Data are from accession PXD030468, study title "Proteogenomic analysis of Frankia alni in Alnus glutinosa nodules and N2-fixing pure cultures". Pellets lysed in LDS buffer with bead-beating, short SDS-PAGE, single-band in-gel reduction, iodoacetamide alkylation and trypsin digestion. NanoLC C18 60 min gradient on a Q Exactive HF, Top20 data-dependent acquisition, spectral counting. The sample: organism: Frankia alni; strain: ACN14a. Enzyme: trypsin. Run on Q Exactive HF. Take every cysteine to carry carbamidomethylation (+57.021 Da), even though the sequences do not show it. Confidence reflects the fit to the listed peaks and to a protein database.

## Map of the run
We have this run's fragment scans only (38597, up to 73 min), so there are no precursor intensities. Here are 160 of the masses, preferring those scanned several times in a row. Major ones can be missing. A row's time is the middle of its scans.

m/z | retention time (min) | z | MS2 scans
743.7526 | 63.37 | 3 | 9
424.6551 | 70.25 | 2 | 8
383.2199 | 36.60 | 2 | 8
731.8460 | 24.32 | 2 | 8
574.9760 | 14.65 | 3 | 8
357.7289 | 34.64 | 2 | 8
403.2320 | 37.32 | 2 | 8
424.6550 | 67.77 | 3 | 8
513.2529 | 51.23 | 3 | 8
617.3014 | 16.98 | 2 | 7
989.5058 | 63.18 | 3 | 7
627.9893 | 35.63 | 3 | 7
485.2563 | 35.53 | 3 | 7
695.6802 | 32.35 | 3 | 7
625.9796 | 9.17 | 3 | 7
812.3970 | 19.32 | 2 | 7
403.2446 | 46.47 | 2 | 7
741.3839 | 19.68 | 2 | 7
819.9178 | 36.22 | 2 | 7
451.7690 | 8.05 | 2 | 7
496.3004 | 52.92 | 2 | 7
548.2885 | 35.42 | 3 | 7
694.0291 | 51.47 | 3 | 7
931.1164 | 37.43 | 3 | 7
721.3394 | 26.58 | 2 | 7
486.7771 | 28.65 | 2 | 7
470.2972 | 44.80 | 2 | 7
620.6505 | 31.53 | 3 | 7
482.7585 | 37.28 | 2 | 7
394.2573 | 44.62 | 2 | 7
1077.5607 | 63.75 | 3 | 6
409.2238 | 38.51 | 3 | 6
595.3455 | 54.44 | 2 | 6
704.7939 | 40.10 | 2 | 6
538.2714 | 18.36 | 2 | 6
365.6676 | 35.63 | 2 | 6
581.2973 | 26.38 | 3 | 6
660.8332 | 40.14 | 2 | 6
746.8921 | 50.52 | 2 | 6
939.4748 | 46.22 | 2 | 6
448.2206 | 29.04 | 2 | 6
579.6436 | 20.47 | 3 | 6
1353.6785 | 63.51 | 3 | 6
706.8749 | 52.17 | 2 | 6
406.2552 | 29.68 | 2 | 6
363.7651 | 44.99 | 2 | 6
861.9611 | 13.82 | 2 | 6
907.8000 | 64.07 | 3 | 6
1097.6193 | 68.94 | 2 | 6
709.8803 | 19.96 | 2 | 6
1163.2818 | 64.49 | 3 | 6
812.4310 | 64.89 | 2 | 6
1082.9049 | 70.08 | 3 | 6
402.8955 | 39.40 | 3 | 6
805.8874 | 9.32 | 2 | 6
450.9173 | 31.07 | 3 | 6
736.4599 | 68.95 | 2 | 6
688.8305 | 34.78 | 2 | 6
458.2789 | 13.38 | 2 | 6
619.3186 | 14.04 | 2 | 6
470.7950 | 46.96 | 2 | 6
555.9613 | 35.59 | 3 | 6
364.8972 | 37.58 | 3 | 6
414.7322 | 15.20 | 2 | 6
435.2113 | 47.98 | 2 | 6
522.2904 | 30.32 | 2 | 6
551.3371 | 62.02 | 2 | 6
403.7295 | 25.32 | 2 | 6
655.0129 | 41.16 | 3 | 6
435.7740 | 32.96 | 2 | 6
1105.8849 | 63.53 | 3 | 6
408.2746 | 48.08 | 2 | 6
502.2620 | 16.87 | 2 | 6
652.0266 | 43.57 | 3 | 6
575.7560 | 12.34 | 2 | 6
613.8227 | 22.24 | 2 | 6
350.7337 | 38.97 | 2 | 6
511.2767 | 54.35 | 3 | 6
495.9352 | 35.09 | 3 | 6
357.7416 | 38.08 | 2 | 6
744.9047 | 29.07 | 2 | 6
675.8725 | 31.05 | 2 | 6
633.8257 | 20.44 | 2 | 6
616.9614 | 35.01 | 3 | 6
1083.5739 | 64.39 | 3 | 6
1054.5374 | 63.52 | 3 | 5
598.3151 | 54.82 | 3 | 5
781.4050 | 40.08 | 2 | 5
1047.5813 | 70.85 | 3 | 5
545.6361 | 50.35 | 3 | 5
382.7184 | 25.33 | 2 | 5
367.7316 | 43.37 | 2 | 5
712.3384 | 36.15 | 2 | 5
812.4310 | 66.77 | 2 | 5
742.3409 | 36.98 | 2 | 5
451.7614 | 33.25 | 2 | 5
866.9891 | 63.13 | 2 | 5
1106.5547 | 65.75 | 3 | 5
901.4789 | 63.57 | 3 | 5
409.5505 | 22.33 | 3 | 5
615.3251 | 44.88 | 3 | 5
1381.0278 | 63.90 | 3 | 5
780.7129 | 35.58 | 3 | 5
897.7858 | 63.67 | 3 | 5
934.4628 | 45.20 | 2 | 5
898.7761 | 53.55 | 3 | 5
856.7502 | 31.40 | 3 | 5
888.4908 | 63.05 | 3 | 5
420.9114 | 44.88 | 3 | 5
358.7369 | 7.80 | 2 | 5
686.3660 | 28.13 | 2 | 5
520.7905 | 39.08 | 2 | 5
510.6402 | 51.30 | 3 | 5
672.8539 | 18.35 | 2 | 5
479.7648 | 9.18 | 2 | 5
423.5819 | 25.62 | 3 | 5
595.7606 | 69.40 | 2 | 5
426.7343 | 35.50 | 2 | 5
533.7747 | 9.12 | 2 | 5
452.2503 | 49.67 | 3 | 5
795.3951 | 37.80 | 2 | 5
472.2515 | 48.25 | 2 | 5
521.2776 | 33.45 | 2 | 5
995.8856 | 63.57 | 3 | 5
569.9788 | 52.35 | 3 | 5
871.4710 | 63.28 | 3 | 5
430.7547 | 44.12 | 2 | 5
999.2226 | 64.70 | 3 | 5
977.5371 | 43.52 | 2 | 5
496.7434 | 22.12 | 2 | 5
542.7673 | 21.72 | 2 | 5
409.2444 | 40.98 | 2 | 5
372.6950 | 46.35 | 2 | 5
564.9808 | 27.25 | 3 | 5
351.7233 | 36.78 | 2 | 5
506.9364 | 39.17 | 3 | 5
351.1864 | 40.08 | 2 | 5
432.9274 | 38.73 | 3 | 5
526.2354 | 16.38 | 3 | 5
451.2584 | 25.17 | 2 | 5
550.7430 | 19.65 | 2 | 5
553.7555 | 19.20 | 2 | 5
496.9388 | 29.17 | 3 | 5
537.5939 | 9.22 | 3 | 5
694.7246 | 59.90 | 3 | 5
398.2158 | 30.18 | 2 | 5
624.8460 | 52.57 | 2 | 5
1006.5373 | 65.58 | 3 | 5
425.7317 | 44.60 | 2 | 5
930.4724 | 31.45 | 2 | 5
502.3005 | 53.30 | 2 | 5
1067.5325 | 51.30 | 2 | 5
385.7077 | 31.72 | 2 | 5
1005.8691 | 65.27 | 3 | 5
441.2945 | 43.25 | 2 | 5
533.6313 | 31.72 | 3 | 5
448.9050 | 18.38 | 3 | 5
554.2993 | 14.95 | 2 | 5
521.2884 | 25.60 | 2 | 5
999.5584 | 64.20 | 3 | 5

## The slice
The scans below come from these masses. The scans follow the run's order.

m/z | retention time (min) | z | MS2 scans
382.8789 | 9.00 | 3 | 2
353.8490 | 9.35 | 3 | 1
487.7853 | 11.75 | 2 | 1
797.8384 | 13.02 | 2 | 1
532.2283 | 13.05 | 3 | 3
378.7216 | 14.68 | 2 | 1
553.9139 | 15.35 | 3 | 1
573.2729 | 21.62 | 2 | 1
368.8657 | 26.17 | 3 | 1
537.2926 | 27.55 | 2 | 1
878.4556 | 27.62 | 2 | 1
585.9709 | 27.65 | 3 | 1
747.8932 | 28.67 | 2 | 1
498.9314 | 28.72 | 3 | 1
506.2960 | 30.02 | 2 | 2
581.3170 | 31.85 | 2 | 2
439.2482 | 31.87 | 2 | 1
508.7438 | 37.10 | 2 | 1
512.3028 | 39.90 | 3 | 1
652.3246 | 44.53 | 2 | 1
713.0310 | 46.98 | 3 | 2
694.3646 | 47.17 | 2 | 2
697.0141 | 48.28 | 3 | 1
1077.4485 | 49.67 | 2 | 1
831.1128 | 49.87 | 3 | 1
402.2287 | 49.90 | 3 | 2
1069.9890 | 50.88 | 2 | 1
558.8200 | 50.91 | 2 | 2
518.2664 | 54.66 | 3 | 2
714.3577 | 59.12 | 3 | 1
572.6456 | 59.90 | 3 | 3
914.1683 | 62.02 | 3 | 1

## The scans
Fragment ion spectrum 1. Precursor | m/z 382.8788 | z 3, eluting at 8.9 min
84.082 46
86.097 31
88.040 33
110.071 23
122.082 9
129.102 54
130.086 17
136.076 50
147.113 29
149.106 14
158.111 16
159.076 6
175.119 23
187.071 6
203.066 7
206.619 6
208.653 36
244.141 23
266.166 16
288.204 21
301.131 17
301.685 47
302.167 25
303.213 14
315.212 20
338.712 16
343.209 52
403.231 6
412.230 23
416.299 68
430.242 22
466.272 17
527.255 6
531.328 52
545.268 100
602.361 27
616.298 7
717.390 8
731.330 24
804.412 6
Peak labels: [(147.11, "y1 +K"), (303.21, "y2 +R"), (416.30, "y3 +I"), (208.65, "y3^2"), (531.33, "y4 +D"), (266.17, "y4^2"), (602.36, "y5 +A"), (301.69, "y5^2"), (717.39, "y6 +D"), (804.41, "y7 +S"), (244.14, "b2 +RS"), (343.21, "b3 +V"), (430.24, "b4 +S"), (545.27, "b5 +D"), (616.30, "b6 +A"), (731.33, "b7 +D"), (129.10, "y1-18"), (130.09, "y1-17"), (412.23, "b4-18"), (206.62, "b4-18^2"), (527.26, "b5-18"), (315.21, "a3"), (159.08, "int DA-28"), (187.07, "int DA"), (203.07, "int SD"), (84.08, "imm K-17"), (86.10, "imm L/I"), (88.04, "imm D")]
First choice: RSVSDADIRK
Confidence: confident

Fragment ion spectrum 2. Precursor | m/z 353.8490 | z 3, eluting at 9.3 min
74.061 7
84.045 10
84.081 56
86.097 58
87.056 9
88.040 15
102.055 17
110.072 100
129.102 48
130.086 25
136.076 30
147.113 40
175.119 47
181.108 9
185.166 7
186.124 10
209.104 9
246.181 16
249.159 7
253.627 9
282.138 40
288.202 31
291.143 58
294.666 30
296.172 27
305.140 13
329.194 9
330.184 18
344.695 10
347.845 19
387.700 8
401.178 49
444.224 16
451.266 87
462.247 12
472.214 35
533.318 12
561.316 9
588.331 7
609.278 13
Peak labels: [(175.12, "y1 +R"), (288.20, "y2 +L"), (451.27, "y3 +Y"), (588.33, "y4 +H"), (294.67, "y4^2"), (330.18, "y5^2 +A"), (387.70, "y6^2 +D"), (401.18, "b3 +ERD"), (472.21, "b4 +A"), (609.28, "b5 +H"), (305.14, "b5^2"), (102.06, "a1"), (444.22, "a4"), (347.85, "precursor-18^3"), (181.11, "int AH-28"), (209.10, "int AH"), (84.05, "imm E-18"), (86.10, "imm L/I"), (88.04, "imm D"), (110.07, "imm H"), (136.08, "imm Y")]
First choice: ERDAHYLR
Confidence: confident

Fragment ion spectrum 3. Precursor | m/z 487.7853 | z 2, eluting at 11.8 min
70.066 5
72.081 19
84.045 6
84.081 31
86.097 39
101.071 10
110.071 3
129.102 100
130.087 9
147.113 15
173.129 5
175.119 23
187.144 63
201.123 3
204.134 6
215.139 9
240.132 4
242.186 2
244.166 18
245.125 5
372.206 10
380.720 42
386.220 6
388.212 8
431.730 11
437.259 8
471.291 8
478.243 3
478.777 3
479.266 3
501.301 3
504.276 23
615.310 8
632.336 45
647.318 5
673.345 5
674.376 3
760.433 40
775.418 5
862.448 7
Peak labels: [(175.12, "y1 +R"), (504.28, "y4 +SIE"), (632.34, "y5 +Q"), (760.43, "y6 +K"), (380.72, "y6^2"), (437.26, "y7^2 +L"), (215.14, "b2 +TL"), (471.29, "b4 +KQ"), (615.31, "y5-17"), (372.21, "y6-17^2"), (187.14, "a2"), (478.78, "precursor-18^2"), (479.27, "precursor-17^2"), (173.13, "int SI-28"), (201.12, "int SI"), (242.19, "int LK"), (84.05, "imm E-18"), (84.08, "imm K-17"), (86.10, "imm L/I"), (101.07, "imm Q")]
First choice: TLKQSIER
Confidence: fairly confident

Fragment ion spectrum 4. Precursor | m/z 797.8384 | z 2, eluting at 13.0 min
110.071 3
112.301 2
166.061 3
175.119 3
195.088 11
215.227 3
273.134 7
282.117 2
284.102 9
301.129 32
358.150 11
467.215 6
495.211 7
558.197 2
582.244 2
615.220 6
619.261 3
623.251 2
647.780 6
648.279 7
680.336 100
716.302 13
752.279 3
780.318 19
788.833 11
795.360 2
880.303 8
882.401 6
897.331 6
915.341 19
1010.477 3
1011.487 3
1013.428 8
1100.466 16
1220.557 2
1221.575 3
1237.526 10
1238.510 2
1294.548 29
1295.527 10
Peak labels: [(175.12, "y1 +R"), (680.34, "y6"), (795.36, "y7 +D"), (882.40, "y8 +S"), (1013.43, "y9 +M"), (1100.47, "y10 +S"), (1237.53, "y11 +H"), (619.26, "y11^2"), (1294.55, "y12 +G"), (647.78, "y12^2"), (716.30, "y13^2 +H"), (301.13, "b2 +YH"), (358.15, "b3 +G"), (495.21, "b4 +H"), (582.24, "b5 +S"), (915.34, "b8 +MSD"), (897.33, "b8-18"), (273.13, "a2"), (467.22, "a4"), (788.83, "precursor-18^2"), (195.09, "int HG"), (282.12, "int GHS"), (110.07, "imm H"), (648.28, "y12^2 isotope")]
First choice: YHGHSMSDPGSTYR
Confidence: confident

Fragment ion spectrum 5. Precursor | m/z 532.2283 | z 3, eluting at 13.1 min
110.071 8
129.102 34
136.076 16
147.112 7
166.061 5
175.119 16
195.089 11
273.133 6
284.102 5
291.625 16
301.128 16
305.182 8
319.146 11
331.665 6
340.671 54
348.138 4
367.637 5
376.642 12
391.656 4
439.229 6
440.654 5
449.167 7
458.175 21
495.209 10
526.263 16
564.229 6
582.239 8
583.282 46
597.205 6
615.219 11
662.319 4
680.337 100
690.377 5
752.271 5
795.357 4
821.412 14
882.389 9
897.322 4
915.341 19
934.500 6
Same neutral mass as scan 4, at another charge and at about the same time. Shared peaks include that scan's b2, b4, b5, b8, y1, y6, y7 and y8.
Peak labels: [(175.12, "y1 +R"), (439.23, "y3 +TY"), (526.26, "y4 +S"), (583.28, "y5 +G"), (680.34, "y6 +P"), (340.67, "y6^2"), (795.36, "y7 +D"), (882.39, "y8 +S"), (301.13, "b2 +YH"), (495.21, "b4 +GH"), (582.24, "b5 +S"), (291.63, "b5^2"), (915.34, "b8 +MSD"), (458.18, "b8^2"), (662.32, "y6-18"), (331.67, "y6-18^2"), (564.23, "b5-18"), (348.14, "b6-18^2"), (391.66, "b7-18^2"), (897.32, "b8-18"), (449.17, "b8-18^2"), (273.13, "a2"), (195.09, "int HG"), (110.07, "imm H"), (136.08, "imm Y")]
First choice: YHGHSMSDPGSTYR
Confidence: confident

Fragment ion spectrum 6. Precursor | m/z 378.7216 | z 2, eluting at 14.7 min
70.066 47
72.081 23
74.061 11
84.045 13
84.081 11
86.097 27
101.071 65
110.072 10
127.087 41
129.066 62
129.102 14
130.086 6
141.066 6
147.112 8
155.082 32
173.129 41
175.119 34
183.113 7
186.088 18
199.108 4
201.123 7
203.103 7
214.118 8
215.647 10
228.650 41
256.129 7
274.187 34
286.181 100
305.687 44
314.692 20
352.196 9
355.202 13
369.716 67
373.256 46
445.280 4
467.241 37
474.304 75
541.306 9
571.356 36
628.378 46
Peak labels: [(175.12, "y1 +R"), (274.19, "y2 +V"), (373.26, "y3 +V"), (474.30, "y4 +T"), (571.36, "y5 +P"), (286.18, "y5^2"), (628.38, "y6 +G"), (314.69, "y6^2"), (129.07, "b2 +GA"), (186.09, "b3 +G"), (228.65, "y4-18^2"), (305.69, "y6-18^2"), (101.07, "a2"), (369.72, "precursor-18^2"), (127.09, "int GP-28"), (155.08, "int GP"), (173.13, "int TV-28"), (183.11, "int TV-18"), (199.11, "int PT"), (201.12, "int TV"), (256.13, "int GPT"), (70.07, "imm P"), (72.08, "imm V"), (74.06, "imm T")]
First choice: GAGPTVVR
Confidence: fairly confident

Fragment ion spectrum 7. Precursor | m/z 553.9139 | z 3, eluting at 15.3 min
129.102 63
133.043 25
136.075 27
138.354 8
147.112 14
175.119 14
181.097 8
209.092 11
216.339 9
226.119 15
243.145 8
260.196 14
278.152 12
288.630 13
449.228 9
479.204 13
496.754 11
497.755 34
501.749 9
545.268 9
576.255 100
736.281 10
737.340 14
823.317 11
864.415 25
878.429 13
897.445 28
Peak labels: [(175.12, "y1 +R"), (479.20, "y4 +SCG"), (576.26, "y5 +P"), (288.63, "y5^2"), (736.28, "y6 +C"), (823.32, "y7 +S"), (737.34, "b6"), (133.04, "imm C(cam)"), (136.08, "imm Y")]
First choice: NTKTEYVSCPSCGR at M+1
Confidence: fairly confident

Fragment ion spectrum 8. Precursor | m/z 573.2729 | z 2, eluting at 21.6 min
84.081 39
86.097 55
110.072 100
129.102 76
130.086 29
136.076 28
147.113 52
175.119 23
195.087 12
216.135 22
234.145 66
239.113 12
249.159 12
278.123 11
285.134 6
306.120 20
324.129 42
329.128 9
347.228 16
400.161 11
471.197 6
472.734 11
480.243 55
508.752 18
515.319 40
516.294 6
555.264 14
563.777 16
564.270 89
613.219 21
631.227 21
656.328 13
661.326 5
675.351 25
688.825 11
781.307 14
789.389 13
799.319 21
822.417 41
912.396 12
Peak labels: [(147.11, "y1 +K"), (234.15, "y2 +S"), (347.23, "y3 +L"), (515.32, "y5 +PA"), (675.35, "y6 +C"), (822.42, "y7 +F"), (480.24, "y8^2 +H"), (508.75, "y9^2 +G"), (324.13, "b3 +EGH"), (471.20, "b4 +F"), (631.23, "b5 +C"), (799.32, "b7 +PA"), (400.16, "b7^2"), (912.40, "b8 +L"), (129.10, "y1-18"), (130.09, "y1-17"), (216.14, "y2-18"), (249.16, "y5-18^2"), (306.12, "b3-18"), (613.22, "b5-18"), (781.31, "b7-18"), (564.27, "precursor-18^2"), (195.09, "int GH"), (285.13, "int HF"), (329.13, "int CPA"), (84.08, "imm K-17"), (86.10, "imm L/I"), (110.07, "imm H")]
First choice: EGHFCPALSK
Confidence: confident

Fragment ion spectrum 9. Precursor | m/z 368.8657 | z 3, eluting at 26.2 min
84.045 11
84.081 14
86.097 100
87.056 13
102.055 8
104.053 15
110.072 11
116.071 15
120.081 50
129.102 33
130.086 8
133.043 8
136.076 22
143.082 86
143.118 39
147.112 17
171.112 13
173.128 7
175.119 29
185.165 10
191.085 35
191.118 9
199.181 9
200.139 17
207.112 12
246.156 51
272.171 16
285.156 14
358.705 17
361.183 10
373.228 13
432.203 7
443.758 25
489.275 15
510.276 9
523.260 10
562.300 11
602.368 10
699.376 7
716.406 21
Peak labels: [(175.12, "y1 +R"), (246.16, "y2 +A"), (361.18, "y3 +D"), (489.28, "y4 +K"), (602.37, "y5 +L"), (716.41, "y6 +N"), (358.71, "y6^2"), (443.76, "y8^2 +GI"), (699.38, "y6-17"), (191.09, "a2"), (143.12, "int GI-28"), (171.11, "int GI"), (285.16, "int GIN"), (84.08, "imm K-17"), (86.10, "imm L/I"), (87.06, "imm N"), (104.05, "imm M")]
First choice: SMGINLKDAR
Confidence: confident

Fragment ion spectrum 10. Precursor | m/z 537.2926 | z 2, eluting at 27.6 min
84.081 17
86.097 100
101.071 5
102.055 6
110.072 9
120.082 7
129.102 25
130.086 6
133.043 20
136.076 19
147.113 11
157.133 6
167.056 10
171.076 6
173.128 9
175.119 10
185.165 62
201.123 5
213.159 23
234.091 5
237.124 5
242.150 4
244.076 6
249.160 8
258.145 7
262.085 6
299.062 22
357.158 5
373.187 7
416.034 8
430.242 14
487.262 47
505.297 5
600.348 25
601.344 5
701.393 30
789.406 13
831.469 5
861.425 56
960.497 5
Peak labels: [(175.12, "y1 +R"), (430.24, "y4 +PAS"), (487.26, "y5 +G"), (600.35, "y6 +L"), (701.39, "y7 +T"), (861.43, "y8 +C"), (960.50, "y9 +V"), (213.16, "b2 +IV"), (373.19, "b3 +C"), (185.17, "a2"), (234.09, "int CT-28"), (244.08, "int CT-18"), (262.09, "int CT"), (86.10, "imm L/I"), (133.04, "imm C(cam)")]
First choice: IVCTLGPASR
Confidence: tentative
Other candidates: LVCTLGPASR [tentative]
These differ only by I and L, which have the same mass.

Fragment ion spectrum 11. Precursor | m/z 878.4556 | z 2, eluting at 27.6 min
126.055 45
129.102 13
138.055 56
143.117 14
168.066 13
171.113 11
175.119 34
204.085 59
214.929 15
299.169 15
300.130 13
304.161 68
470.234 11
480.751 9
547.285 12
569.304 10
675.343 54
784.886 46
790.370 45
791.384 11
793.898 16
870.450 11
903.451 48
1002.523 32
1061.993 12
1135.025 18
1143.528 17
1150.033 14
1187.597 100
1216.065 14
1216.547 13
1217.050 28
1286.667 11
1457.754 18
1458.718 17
Peak labels: [(175.12, "y1 +R"), (304.16, "y2 +E"), (547.29, "y4 +KD"), (675.34, "y5 +Q"), (790.37, "y6 +D"), (903.45, "y7 +L"), (1002.52, "y8 +V"), (1187.60, "y10 +GQ"), (1286.67, "y11 +V"), (1457.75, "y13 +GN"), (171.11, "b2 +AV"), (299.17, "b3 +Q"), (470.23, "b5 +GN"), (569.30, "b6 +V"), (791.38, "b15^2"), (784.89, "y14-17^2"), (143.12, "a2"), (300.13, "int QGN")]
First choice: AVQGNVGQVLDQKDER
Confidence: confident

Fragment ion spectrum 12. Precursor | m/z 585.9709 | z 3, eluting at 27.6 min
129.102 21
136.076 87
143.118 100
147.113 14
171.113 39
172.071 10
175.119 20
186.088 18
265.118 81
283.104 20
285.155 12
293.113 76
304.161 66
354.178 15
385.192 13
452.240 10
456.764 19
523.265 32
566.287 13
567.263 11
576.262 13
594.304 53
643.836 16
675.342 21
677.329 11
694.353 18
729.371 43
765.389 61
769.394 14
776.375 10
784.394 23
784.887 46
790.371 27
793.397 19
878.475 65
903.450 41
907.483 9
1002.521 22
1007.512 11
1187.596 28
The same neutral mass as scan 11, in a different charge state and at about the same time. Recurring here: that scan's b2, y1, y2, y5, y6, y7, y8 and y10.
Peak labels: [(175.12, "y1 +R"), (304.16, "y2 +E"), (675.34, "y5 +QKD"), (790.37, "y6 +D"), (903.45, "y7 +L"), (1002.52, "y8 +V"), (1187.60, "y10 +GQ"), (594.30, "y10^2"), (643.84, "y11^2 +V"), (729.37, "y13^2 +GN"), (793.40, "y14^2 +Q"), (171.11, "b2 +AV"), (784.39, "y14-18^2"), (784.89, "y14-17^2"), (143.12, "a2"), (172.07, "int GN"), (186.09, "int QG"), (285.16, "int VQG")]
First choice: AVQGNVGQVLDQKDER
Confidence: confident

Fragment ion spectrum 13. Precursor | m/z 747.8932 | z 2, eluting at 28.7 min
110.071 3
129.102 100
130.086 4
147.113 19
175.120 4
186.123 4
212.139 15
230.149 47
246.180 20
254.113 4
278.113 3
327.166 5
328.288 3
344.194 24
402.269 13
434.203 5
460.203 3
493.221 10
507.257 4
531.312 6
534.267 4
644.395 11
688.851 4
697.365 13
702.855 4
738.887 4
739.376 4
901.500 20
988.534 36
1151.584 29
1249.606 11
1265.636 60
Peak labels: [(147.11, "y1 +K"), (246.18, "y2 +V"), (402.27, "y4 +GV"), (531.31, "y5 +E"), (644.40, "y6 +L"), (901.50, "y9 +GAE"), (988.53, "y10 +S"), (1151.58, "y11 +Y"), (1265.64, "y12 +N"), (697.37, "y13^2 +K"), (230.15, "b2 +TK"), (344.19, "b3 +N"), (507.26, "b4 +Y"), (1249.61, "b12"), (129.10, "y1-18"), (130.09, "y1-17"), (688.85, "y13-17^2"), (212.14, "b2-18"), (327.17, "b3-17"), (738.89, "precursor-18^2"), (739.38, "precursor-17^2"), (278.11, "int NY")]
First choice: TKNYSGAELEGVVK
Confidence: confident

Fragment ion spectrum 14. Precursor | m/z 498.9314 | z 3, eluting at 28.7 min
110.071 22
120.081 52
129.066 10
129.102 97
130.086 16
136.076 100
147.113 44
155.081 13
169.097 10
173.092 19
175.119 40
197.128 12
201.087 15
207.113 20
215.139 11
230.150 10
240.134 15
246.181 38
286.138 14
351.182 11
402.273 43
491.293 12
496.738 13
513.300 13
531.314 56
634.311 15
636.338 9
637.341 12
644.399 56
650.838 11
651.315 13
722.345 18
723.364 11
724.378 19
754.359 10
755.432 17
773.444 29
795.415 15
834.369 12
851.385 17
The same neutral mass as scan 13, at another charge and at about the same time. The peaks in common include that scan's b2, y1, y2, y4, y5 and y6.
Peak labels: [(147.11, "y1 +K"), (246.18, "y2 +V"), (402.27, "y4 +GV"), (531.31, "y5 +E"), (644.40, "y6 +L"), (773.44, "y7 +E"), (230.15, "b2 +TK"), (651.32, "b6"), (722.35, "b7 +A"), (851.39, "b8 +E"), (129.10, "y1-18"), (130.09, "y1-17"), (513.30, "y5-18"), (755.43, "y7-18"), (834.37, "b8-17"), (129.07, "int GA"), (173.09, "int AE-28"), (201.09, "int AE"), (286.14, "int EGV"), (136.08, "imm Y")]
First choice: TKNYSGAELEGVVK
Confidence: confident

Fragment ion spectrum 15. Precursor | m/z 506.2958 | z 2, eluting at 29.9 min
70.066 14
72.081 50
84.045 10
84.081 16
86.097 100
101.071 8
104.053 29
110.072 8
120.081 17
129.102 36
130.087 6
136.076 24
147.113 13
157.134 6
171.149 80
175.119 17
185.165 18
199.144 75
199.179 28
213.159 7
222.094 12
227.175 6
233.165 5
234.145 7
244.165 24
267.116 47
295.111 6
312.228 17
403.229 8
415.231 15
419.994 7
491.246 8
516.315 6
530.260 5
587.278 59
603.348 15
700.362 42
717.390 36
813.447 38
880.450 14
Peak labels: [(147.11, "y1 +K"), (244.17, "y2 +P"), (415.23, "y4 +GN"), (530.26, "y5 +D"), (587.28, "y6 +G"), (700.36, "y7 +L"), (213.16, "b2 +VI"), (312.23, "b3 +V"), (129.10, "y1-18"), (130.09, "y1-17"), (185.17, "a2"), (70.07, "imm P"), (72.08, "imm V"), (84.08, "imm K-17"), (86.10, "imm L/I")]
First choice: VIVLGDGNPK
Confidence: confident
Likely also present: MYNSLVER, charge 2, m/z 506.25; its peaks: y1 175.12, b2 295.11, y3 403.23, y4 516.32, y5 603.35, y6 717.39, y7 880.45

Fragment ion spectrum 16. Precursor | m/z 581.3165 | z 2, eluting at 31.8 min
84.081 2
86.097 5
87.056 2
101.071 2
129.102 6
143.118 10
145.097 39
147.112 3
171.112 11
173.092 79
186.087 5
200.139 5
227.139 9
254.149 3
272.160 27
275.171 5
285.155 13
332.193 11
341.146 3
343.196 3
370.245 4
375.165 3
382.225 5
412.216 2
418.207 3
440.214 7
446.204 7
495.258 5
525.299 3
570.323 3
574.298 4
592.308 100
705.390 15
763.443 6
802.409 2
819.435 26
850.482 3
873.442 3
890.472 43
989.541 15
Peak labels: [(147.11, "y1 +K"), (275.17, "y3 +GA"), (332.19, "y4 +G"), (495.26, "y5 +Y"), (592.31, "y6 +P"), (705.39, "y7 +I"), (819.44, "y8 +N"), (890.47, "y9 +A"), (989.54, "y10 +V"), (173.09, "b2 +TA"), (272.16, "b3 +V"), (343.20, "b4 +A"), (570.32, "b6 +NI"), (129.10, "y1-18"), (200.14, "y2-18"), (802.41, "y8-17"), (873.44, "y9-17"), (254.15, "b3-18"), (440.21, "b5-17"), (145.10, "a2"), (143.12, "int AV-28"), (171.11, "int AV"), (186.09, "int AN"), (285.16, "int VAN"), (375.17, "int PYGG"), (446.20, "int PYGGA"), (84.08, "imm K-17"), (86.10, "imm L/I"), (87.06, "imm N")]
First choice: TAVANIPYGGAK
Confidence: confident

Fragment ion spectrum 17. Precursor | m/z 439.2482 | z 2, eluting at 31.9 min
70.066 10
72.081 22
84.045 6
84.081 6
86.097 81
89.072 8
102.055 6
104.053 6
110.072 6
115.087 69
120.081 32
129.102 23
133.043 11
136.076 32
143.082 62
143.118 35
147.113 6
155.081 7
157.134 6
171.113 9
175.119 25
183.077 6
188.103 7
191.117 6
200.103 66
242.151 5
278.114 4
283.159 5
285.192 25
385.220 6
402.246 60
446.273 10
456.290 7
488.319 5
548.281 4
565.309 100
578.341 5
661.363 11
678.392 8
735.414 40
Peak labels: [(175.12, "y1 +R"), (402.25, "y4 +GGL"), (565.31, "y5 +Y"), (283.16, "y5^2"), (678.39, "y6 +I"), (735.41, "y7 +G"), (143.08, "b2 +AA"), (200.10, "b3 +G"), (385.22, "y4-17"), (548.28, "y5-17"), (661.36, "y6-17"), (115.09, "a2"), (143.12, "int GI-28"), (171.11, "int GI"), (242.15, "int AGI"), (278.11, "int YGG"), (86.10, "imm L/I"), (136.08, "imm Y")]
First choice: AAGIYGGLR
Confidence: confident

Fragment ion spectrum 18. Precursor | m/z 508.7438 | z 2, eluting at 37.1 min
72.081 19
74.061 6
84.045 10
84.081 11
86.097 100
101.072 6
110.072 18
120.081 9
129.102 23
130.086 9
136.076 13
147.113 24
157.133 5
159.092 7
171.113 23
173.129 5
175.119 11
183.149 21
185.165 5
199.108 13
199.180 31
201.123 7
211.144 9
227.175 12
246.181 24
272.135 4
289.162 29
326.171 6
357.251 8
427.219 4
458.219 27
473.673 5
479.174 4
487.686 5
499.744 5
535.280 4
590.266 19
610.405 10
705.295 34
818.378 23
Peak labels: [(175.12, "y1 +R"), (289.16, "y2 +N"), (590.27, "y4 +WD"), (705.30, "y5 +D"), (818.38, "y6 +L"), (458.22, "y7^2 +P"), (199.11, "b2 +TP"), (427.22, "b4 +LD"), (272.14, "y2-17"), (74.06, "a1"), (171.11, "a2"), (183.15, "int PL-28"), (211.14, "int PL"), (326.17, "int PLD"), (86.10, "imm L/I"), (159.09, "imm W")]
First choice: TPLDWDNR
Confidence: confident

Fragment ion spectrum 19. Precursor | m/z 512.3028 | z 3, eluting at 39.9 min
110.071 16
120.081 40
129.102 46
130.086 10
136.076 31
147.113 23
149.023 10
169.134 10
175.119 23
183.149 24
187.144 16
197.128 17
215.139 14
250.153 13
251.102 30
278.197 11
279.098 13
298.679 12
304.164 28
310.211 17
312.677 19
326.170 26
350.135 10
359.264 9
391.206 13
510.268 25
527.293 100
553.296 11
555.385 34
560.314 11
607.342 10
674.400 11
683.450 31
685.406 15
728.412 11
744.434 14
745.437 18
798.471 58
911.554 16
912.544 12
Peak labels: -
First choice: no peptide assigned

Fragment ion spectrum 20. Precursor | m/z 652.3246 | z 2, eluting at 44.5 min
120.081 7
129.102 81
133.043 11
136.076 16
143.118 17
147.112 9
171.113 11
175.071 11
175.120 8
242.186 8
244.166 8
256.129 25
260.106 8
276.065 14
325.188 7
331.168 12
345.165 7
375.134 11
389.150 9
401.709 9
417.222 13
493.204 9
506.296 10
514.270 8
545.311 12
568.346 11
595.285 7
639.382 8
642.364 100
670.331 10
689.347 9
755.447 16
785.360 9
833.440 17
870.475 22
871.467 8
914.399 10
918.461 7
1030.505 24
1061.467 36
Peak labels: [(175.12, "y1 +R"), (670.33, "y5"), (785.36, "y6 +D"), (914.40, "y7 +E"), (1061.47, "y8 +F"), (595.29, "y9^2 +K"), (242.19, "b2 +LK"), (120.08, "imm F"), (136.08, "imm Y")]
First choice: LKFEDYFANR at M+1
Confidence: fairly confident

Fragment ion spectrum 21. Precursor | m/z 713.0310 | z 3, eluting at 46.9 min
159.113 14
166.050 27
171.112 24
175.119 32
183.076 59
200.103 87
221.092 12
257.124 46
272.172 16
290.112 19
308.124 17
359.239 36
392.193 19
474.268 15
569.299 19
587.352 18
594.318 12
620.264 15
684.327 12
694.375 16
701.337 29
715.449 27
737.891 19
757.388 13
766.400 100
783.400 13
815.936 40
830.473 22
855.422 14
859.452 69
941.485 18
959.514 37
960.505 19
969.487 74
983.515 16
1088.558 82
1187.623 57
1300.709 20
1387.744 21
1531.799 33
Peak labels: -
First choice: unassigned

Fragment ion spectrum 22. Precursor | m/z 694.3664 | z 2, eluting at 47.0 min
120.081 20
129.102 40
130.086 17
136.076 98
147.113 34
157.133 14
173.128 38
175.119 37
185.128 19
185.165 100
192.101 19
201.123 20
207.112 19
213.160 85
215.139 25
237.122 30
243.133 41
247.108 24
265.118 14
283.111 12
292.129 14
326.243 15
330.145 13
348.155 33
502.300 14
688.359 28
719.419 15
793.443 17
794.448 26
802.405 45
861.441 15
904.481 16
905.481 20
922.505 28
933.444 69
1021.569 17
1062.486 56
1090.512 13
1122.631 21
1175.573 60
Peak labels: [(175.12, "y1 +R"), (502.30, "y4 +VVE"), (688.36, "y6 +GE"), (802.41, "y7 +N"), (933.44, "y8 +M"), (1062.49, "y9 +E"), (1175.57, "y10 +L"), (213.16, "b2 +LV"), (326.24, "b3 +L"), (185.17, "a2"), (215.14, "int LE-28"), (243.13, "int LE")]
First choice: LVLEMNGEVVER
Confidence: confident

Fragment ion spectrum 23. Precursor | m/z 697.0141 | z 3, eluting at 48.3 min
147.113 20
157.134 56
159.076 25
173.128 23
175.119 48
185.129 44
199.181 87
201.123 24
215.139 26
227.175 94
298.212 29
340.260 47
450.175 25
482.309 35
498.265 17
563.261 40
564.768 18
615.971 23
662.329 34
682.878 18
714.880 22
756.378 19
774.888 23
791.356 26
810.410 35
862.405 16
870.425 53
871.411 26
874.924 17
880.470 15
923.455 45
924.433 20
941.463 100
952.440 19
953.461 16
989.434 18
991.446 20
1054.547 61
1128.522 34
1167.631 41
Peak labels: [(175.12, "y1 +R"), (450.18, "y3 +CD"), (563.26, "y4 +L"), (662.33, "y5 +V"), (862.41, "y7 +AE"), (991.45, "y8 +E"), (952.44, "y16^2"), (185.13, "b2 +AI"), (298.21, "b3 +I"), (157.13, "a2"), (340.26, "int IIL")]
First choice: AIILTTHSMEEAEVLCDR at M+1
Confidence: fairly confident

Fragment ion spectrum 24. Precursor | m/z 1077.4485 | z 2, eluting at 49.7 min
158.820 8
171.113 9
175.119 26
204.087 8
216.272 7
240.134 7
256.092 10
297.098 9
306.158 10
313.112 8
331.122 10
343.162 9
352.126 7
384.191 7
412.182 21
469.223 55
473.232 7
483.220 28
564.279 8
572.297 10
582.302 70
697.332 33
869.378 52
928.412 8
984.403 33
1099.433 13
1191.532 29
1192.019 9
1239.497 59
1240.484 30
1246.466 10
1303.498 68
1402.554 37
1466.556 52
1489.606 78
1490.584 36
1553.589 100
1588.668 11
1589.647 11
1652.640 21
Peak labels: [(175.12, "y1 +R"), (306.16, "y2 +M"), (469.22, "y3 +Y"), (582.30, "y4 +I"), (697.33, "y5 +D"), (869.38, "y7 +GD"), (984.40, "y8 +D"), (1099.43, "y9 +D"), (1246.47, "y10 +M(+15.99)"), (1303.50, "y11 +G"), (1466.56, "y12 +Y"), (1553.59, "y13 +S"), (1652.64, "y14 +V"), (171.11, "b2 +GI"), (343.16, "b4 +GD"), (1239.50, "y11-64"), (1402.55, "y12-64"), (483.22, "b6-18"), (331.12, "int GDGT")]
First choice: GIGDGTVSYGM(+15.99)DDGDDIYMR at M+1
Confidence: confident

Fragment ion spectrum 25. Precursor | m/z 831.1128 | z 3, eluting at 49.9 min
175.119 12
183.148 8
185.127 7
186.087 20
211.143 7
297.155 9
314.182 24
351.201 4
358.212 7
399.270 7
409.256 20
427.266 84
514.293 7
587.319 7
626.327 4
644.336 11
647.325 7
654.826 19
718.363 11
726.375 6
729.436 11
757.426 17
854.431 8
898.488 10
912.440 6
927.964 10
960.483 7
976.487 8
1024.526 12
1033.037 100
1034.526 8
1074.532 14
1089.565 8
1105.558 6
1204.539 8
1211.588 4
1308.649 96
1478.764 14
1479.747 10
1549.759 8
Peak labels: [(175.12, "y1 +R"), (647.33, "y5"), (718.36, "y6 +A"), (960.48, "y8 +EI"), (1074.53, "y9 +N"), (1211.59, "y10 +H"), (1308.65, "y11 +P"), (654.83, "y11^2"), (1478.76, "y13 +GL"), (854.43, "y16^2 +SAA"), (927.96, "y17^2 +F"), (1033.04, "y19^2 +PL"), (1089.57, "y20^2 +I"), (186.09, "b2 +GQ"), (314.18, "b3 +K"), (427.27, "b4 +I"), (1024.53, "y19-17^2"), (297.16, "b3-17"), (409.26, "b4-18"), (757.43, "b15-18^2"), (399.27, "a4"), (183.15, "int IP-28"), (185.13, "int IA"), (211.14, "int IP"), (358.21, "int PLF"), (587.32, "int PLFSAA")]
First choice: GQKIPLFSAAGLPHNEIAAQICR
Confidence: confident

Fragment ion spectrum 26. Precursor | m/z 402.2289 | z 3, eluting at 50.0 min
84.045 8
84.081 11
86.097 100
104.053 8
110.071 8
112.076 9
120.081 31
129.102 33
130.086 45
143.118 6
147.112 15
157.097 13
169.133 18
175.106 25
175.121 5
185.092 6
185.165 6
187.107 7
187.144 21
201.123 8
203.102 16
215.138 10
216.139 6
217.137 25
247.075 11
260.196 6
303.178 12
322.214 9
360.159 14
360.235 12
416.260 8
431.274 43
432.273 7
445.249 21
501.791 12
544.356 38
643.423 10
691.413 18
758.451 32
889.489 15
Peak labels: [(147.11, "y1 +K"), (360.24, "y3 +GR"), (431.27, "y4 +A"), (216.14, "y4^2"), (544.36, "y5 +L"), (643.42, "y6 +V"), (322.21, "y6^2"), (758.45, "y7 +D"), (889.49, "y8 +M"), (445.25, "y8^2"), (501.79, "y9^2 +L"), (203.10, "b2 +TT"), (129.10, "y1-18"), (130.09, "y1-17"), (185.09, "b2-18"), (175.11, "a2"), (187.14, "int TL-28"), (215.14, "int TL"), (247.08, "int MD"), (360.16, "int LMD"), (84.08, "imm K-17"), (86.10, "imm L/I"), (104.05, "imm M")]
First choice: TTLMDVLAGRK
Confidence: confident

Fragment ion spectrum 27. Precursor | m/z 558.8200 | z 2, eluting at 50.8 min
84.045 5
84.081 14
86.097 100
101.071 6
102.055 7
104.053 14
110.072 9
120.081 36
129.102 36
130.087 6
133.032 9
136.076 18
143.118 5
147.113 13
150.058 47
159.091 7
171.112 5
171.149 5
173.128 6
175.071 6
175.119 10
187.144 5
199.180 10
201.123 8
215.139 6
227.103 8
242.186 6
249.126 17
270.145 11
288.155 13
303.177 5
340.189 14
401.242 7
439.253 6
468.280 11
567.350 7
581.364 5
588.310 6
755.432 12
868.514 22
Peak labels: [(150.06, "y1 +M"), (249.13, "y2 +V"), (588.31, "y5 +PEI"), (175.07, "b2 +SS"), (288.16, "b3 +I"), (401.24, "b4 +L"), (755.43, "b7 +KPE"), (868.51, "b8 +I"), (270.15, "b3-18"), (173.13, "int SI-28"), (201.12, "int SI"), (227.10, "int PE"), (242.19, "int LK"), (340.19, "int PEI"), (439.25, "int PEIV"), (468.28, "int LKPE"), (84.05, "imm E-18"), (84.08, "imm K-17"), (86.10, "imm L/I"), (102.06, "imm E"), (104.05, "imm M")]
First choice: SSILKPEIVM
Confidence: confident

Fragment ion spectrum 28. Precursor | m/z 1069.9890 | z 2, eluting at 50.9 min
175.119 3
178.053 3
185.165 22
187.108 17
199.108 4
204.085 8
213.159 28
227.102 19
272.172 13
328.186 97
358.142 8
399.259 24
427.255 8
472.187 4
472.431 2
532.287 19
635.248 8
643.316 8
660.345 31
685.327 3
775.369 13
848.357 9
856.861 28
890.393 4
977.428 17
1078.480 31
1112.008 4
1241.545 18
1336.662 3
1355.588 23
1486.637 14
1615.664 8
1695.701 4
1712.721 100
Peak labels: [(175.12, "y1 +R"), (272.17, "y2 +P"), (532.29, "y4 +PY"), (660.35, "y5 +Q"), (775.37, "y6 +D"), (890.39, "y7 +D"), (977.43, "y8 +S"), (1078.48, "y9 +T"), (1241.55, "y10 +Y"), (1355.59, "y11 +N"), (1486.64, "y12 +M"), (1615.66, "y13 +E"), (1712.72, "y14 +P"), (856.86, "y14^2"), (213.16, "b2 +LV"), (328.19, "b3 +D"), (427.26, "b4 +V"), (643.32, "y5-17"), (1695.70, "y14-17"), (848.36, "y14-17^2"), (185.17, "a2"), (399.26, "a4"), (199.11, "int PE-28"), (227.10, "int PE"), (358.14, "int PEM"), (472.19, "int PEMN"), (635.25, "int PEMNY")]
First choice: LVDVPEMNYTSDDQPYPR
Confidence: confident

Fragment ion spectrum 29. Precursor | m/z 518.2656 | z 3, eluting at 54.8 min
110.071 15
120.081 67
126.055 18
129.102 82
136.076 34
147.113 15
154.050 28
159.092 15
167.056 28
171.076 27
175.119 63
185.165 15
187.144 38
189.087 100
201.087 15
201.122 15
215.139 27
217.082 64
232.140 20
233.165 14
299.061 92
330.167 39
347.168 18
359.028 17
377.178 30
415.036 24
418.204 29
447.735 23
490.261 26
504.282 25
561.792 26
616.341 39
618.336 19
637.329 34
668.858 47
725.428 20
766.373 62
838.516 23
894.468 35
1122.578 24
Peak labels: -
First choice: no peptide assigned

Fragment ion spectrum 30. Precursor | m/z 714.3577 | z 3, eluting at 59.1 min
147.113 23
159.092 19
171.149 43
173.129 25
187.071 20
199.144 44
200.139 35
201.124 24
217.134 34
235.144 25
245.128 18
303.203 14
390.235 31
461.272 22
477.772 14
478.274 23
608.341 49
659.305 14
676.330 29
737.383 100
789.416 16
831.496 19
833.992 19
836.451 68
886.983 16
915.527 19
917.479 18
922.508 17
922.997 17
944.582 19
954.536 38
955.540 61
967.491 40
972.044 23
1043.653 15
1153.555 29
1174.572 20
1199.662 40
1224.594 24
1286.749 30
Peak labels: [(147.11, "y1 +K"), (303.20, "y3 +GV"), (390.24, "y4 +S"), (461.27, "y5 +A"), (608.34, "y6 +F"), (737.38, "y7 +E"), (836.45, "y8 +V"), (967.49, "y9 +M"), (1153.56, "y11 +GE"), (1224.59, "y12 +A"), (676.33, "b6"), (789.42, "b7 +I"), (917.48, "b8 +Q"), (1174.57, "b11 +AGE"), (245.13, "b2-18"), (659.31, "b6-17"), (235.14, "a2"), (187.07, "int GE")]
First choice: VYGLNEIQAGEMVEFASGVK
Confidence: confident

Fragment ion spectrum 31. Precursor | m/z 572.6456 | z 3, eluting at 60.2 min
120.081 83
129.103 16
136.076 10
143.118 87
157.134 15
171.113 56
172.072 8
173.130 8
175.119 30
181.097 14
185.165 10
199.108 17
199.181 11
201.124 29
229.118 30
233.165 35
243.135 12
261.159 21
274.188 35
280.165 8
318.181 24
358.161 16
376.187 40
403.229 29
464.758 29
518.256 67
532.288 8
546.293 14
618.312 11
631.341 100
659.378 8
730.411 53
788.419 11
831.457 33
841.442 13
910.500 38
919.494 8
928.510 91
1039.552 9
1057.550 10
Peak labels: -
First choice: no reliable match

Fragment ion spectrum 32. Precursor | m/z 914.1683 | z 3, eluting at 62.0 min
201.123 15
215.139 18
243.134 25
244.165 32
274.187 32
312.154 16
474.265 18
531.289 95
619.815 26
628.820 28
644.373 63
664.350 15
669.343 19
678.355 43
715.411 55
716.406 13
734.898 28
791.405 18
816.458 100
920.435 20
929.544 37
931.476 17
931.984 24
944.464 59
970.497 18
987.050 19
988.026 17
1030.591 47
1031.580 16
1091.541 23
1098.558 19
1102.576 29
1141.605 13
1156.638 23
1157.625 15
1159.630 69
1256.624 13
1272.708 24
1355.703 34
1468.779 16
Peak labels: [(274.19, "y2 +VR"), (474.27, "y4 +AE"), (531.29, "y5 +G"), (644.37, "y6 +L"), (715.41, "y7 +A"), (816.46, "y8 +T"), (929.54, "y9 +L"), (1030.59, "y10 +T"), (1159.63, "y11 +E"), (1272.71, "y12 +I"), (201.12, "b2 +IS"), (1256.62, "b12"), (628.82, "b12^2"), (1355.70, "b13 +V"), (678.36, "b13^2"), (1468.78, "b14 +L"), (734.90, "b14^2"), (619.82, "b12-18^2"), (669.34, "b13-18^2"), (215.14, "int TI"), (243.13, "int IE")]
First choice: ISGSLHM(+15.99)TIQTAVLIETLTALGAEVR
Confidence: confident

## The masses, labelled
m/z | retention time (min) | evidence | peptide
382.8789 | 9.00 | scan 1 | RSVSDADIRK
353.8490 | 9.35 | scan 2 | ERDAHYLR
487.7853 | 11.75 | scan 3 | TLKQSIER
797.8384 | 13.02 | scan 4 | YHGHSMSDPGSTYR
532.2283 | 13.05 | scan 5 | YHGHSMSDPGSTYR
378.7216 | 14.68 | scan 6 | GAGPTVVR
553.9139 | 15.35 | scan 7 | NTKTEYVSCPSCGR at M+1
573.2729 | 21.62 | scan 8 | EGHFCPALSK
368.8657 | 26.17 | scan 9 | SMGINLKDAR
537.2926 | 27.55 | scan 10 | IVCTLGPASR (I or L uncertain)
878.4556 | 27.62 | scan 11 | AVQGNVGQVLDQKDER
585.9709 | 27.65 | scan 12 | AVQGNVGQVLDQKDER
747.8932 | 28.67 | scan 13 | TKNYSGAELEGVVK
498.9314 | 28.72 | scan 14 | TKNYSGAELEGVVK
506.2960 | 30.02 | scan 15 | VIVLGDGNPK
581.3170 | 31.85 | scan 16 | TAVANIPYGGAK
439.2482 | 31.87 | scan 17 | AAGIYGGLR
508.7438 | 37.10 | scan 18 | TPLDWDNR
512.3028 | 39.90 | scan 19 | unknown
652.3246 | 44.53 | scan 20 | LKFEDYFANR at M+1
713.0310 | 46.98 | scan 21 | unknown
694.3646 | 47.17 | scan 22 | LVLEMNGEVVER
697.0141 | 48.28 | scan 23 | AIILTTHSMEEAEVLCDR at M+1
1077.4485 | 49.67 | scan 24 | GIGDGTVSYGM(+15.99)DDGDDIYMR at M+1
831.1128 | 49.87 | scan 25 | GQKIPLFSAAGLPHNEIAAQICR
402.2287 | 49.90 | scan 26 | TTLMDVLAGRK
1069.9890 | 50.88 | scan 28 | LVDVPEMNYTSDDQPYPR
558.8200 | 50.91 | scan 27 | SSILKPEIVM
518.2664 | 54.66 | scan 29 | unknown
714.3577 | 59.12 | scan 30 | VYGLNEIQAGEMVEFASGVK
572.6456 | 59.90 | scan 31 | unknown
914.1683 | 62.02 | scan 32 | ISGSLHM(+15.99)TIQTAVLIETLTALGAEVR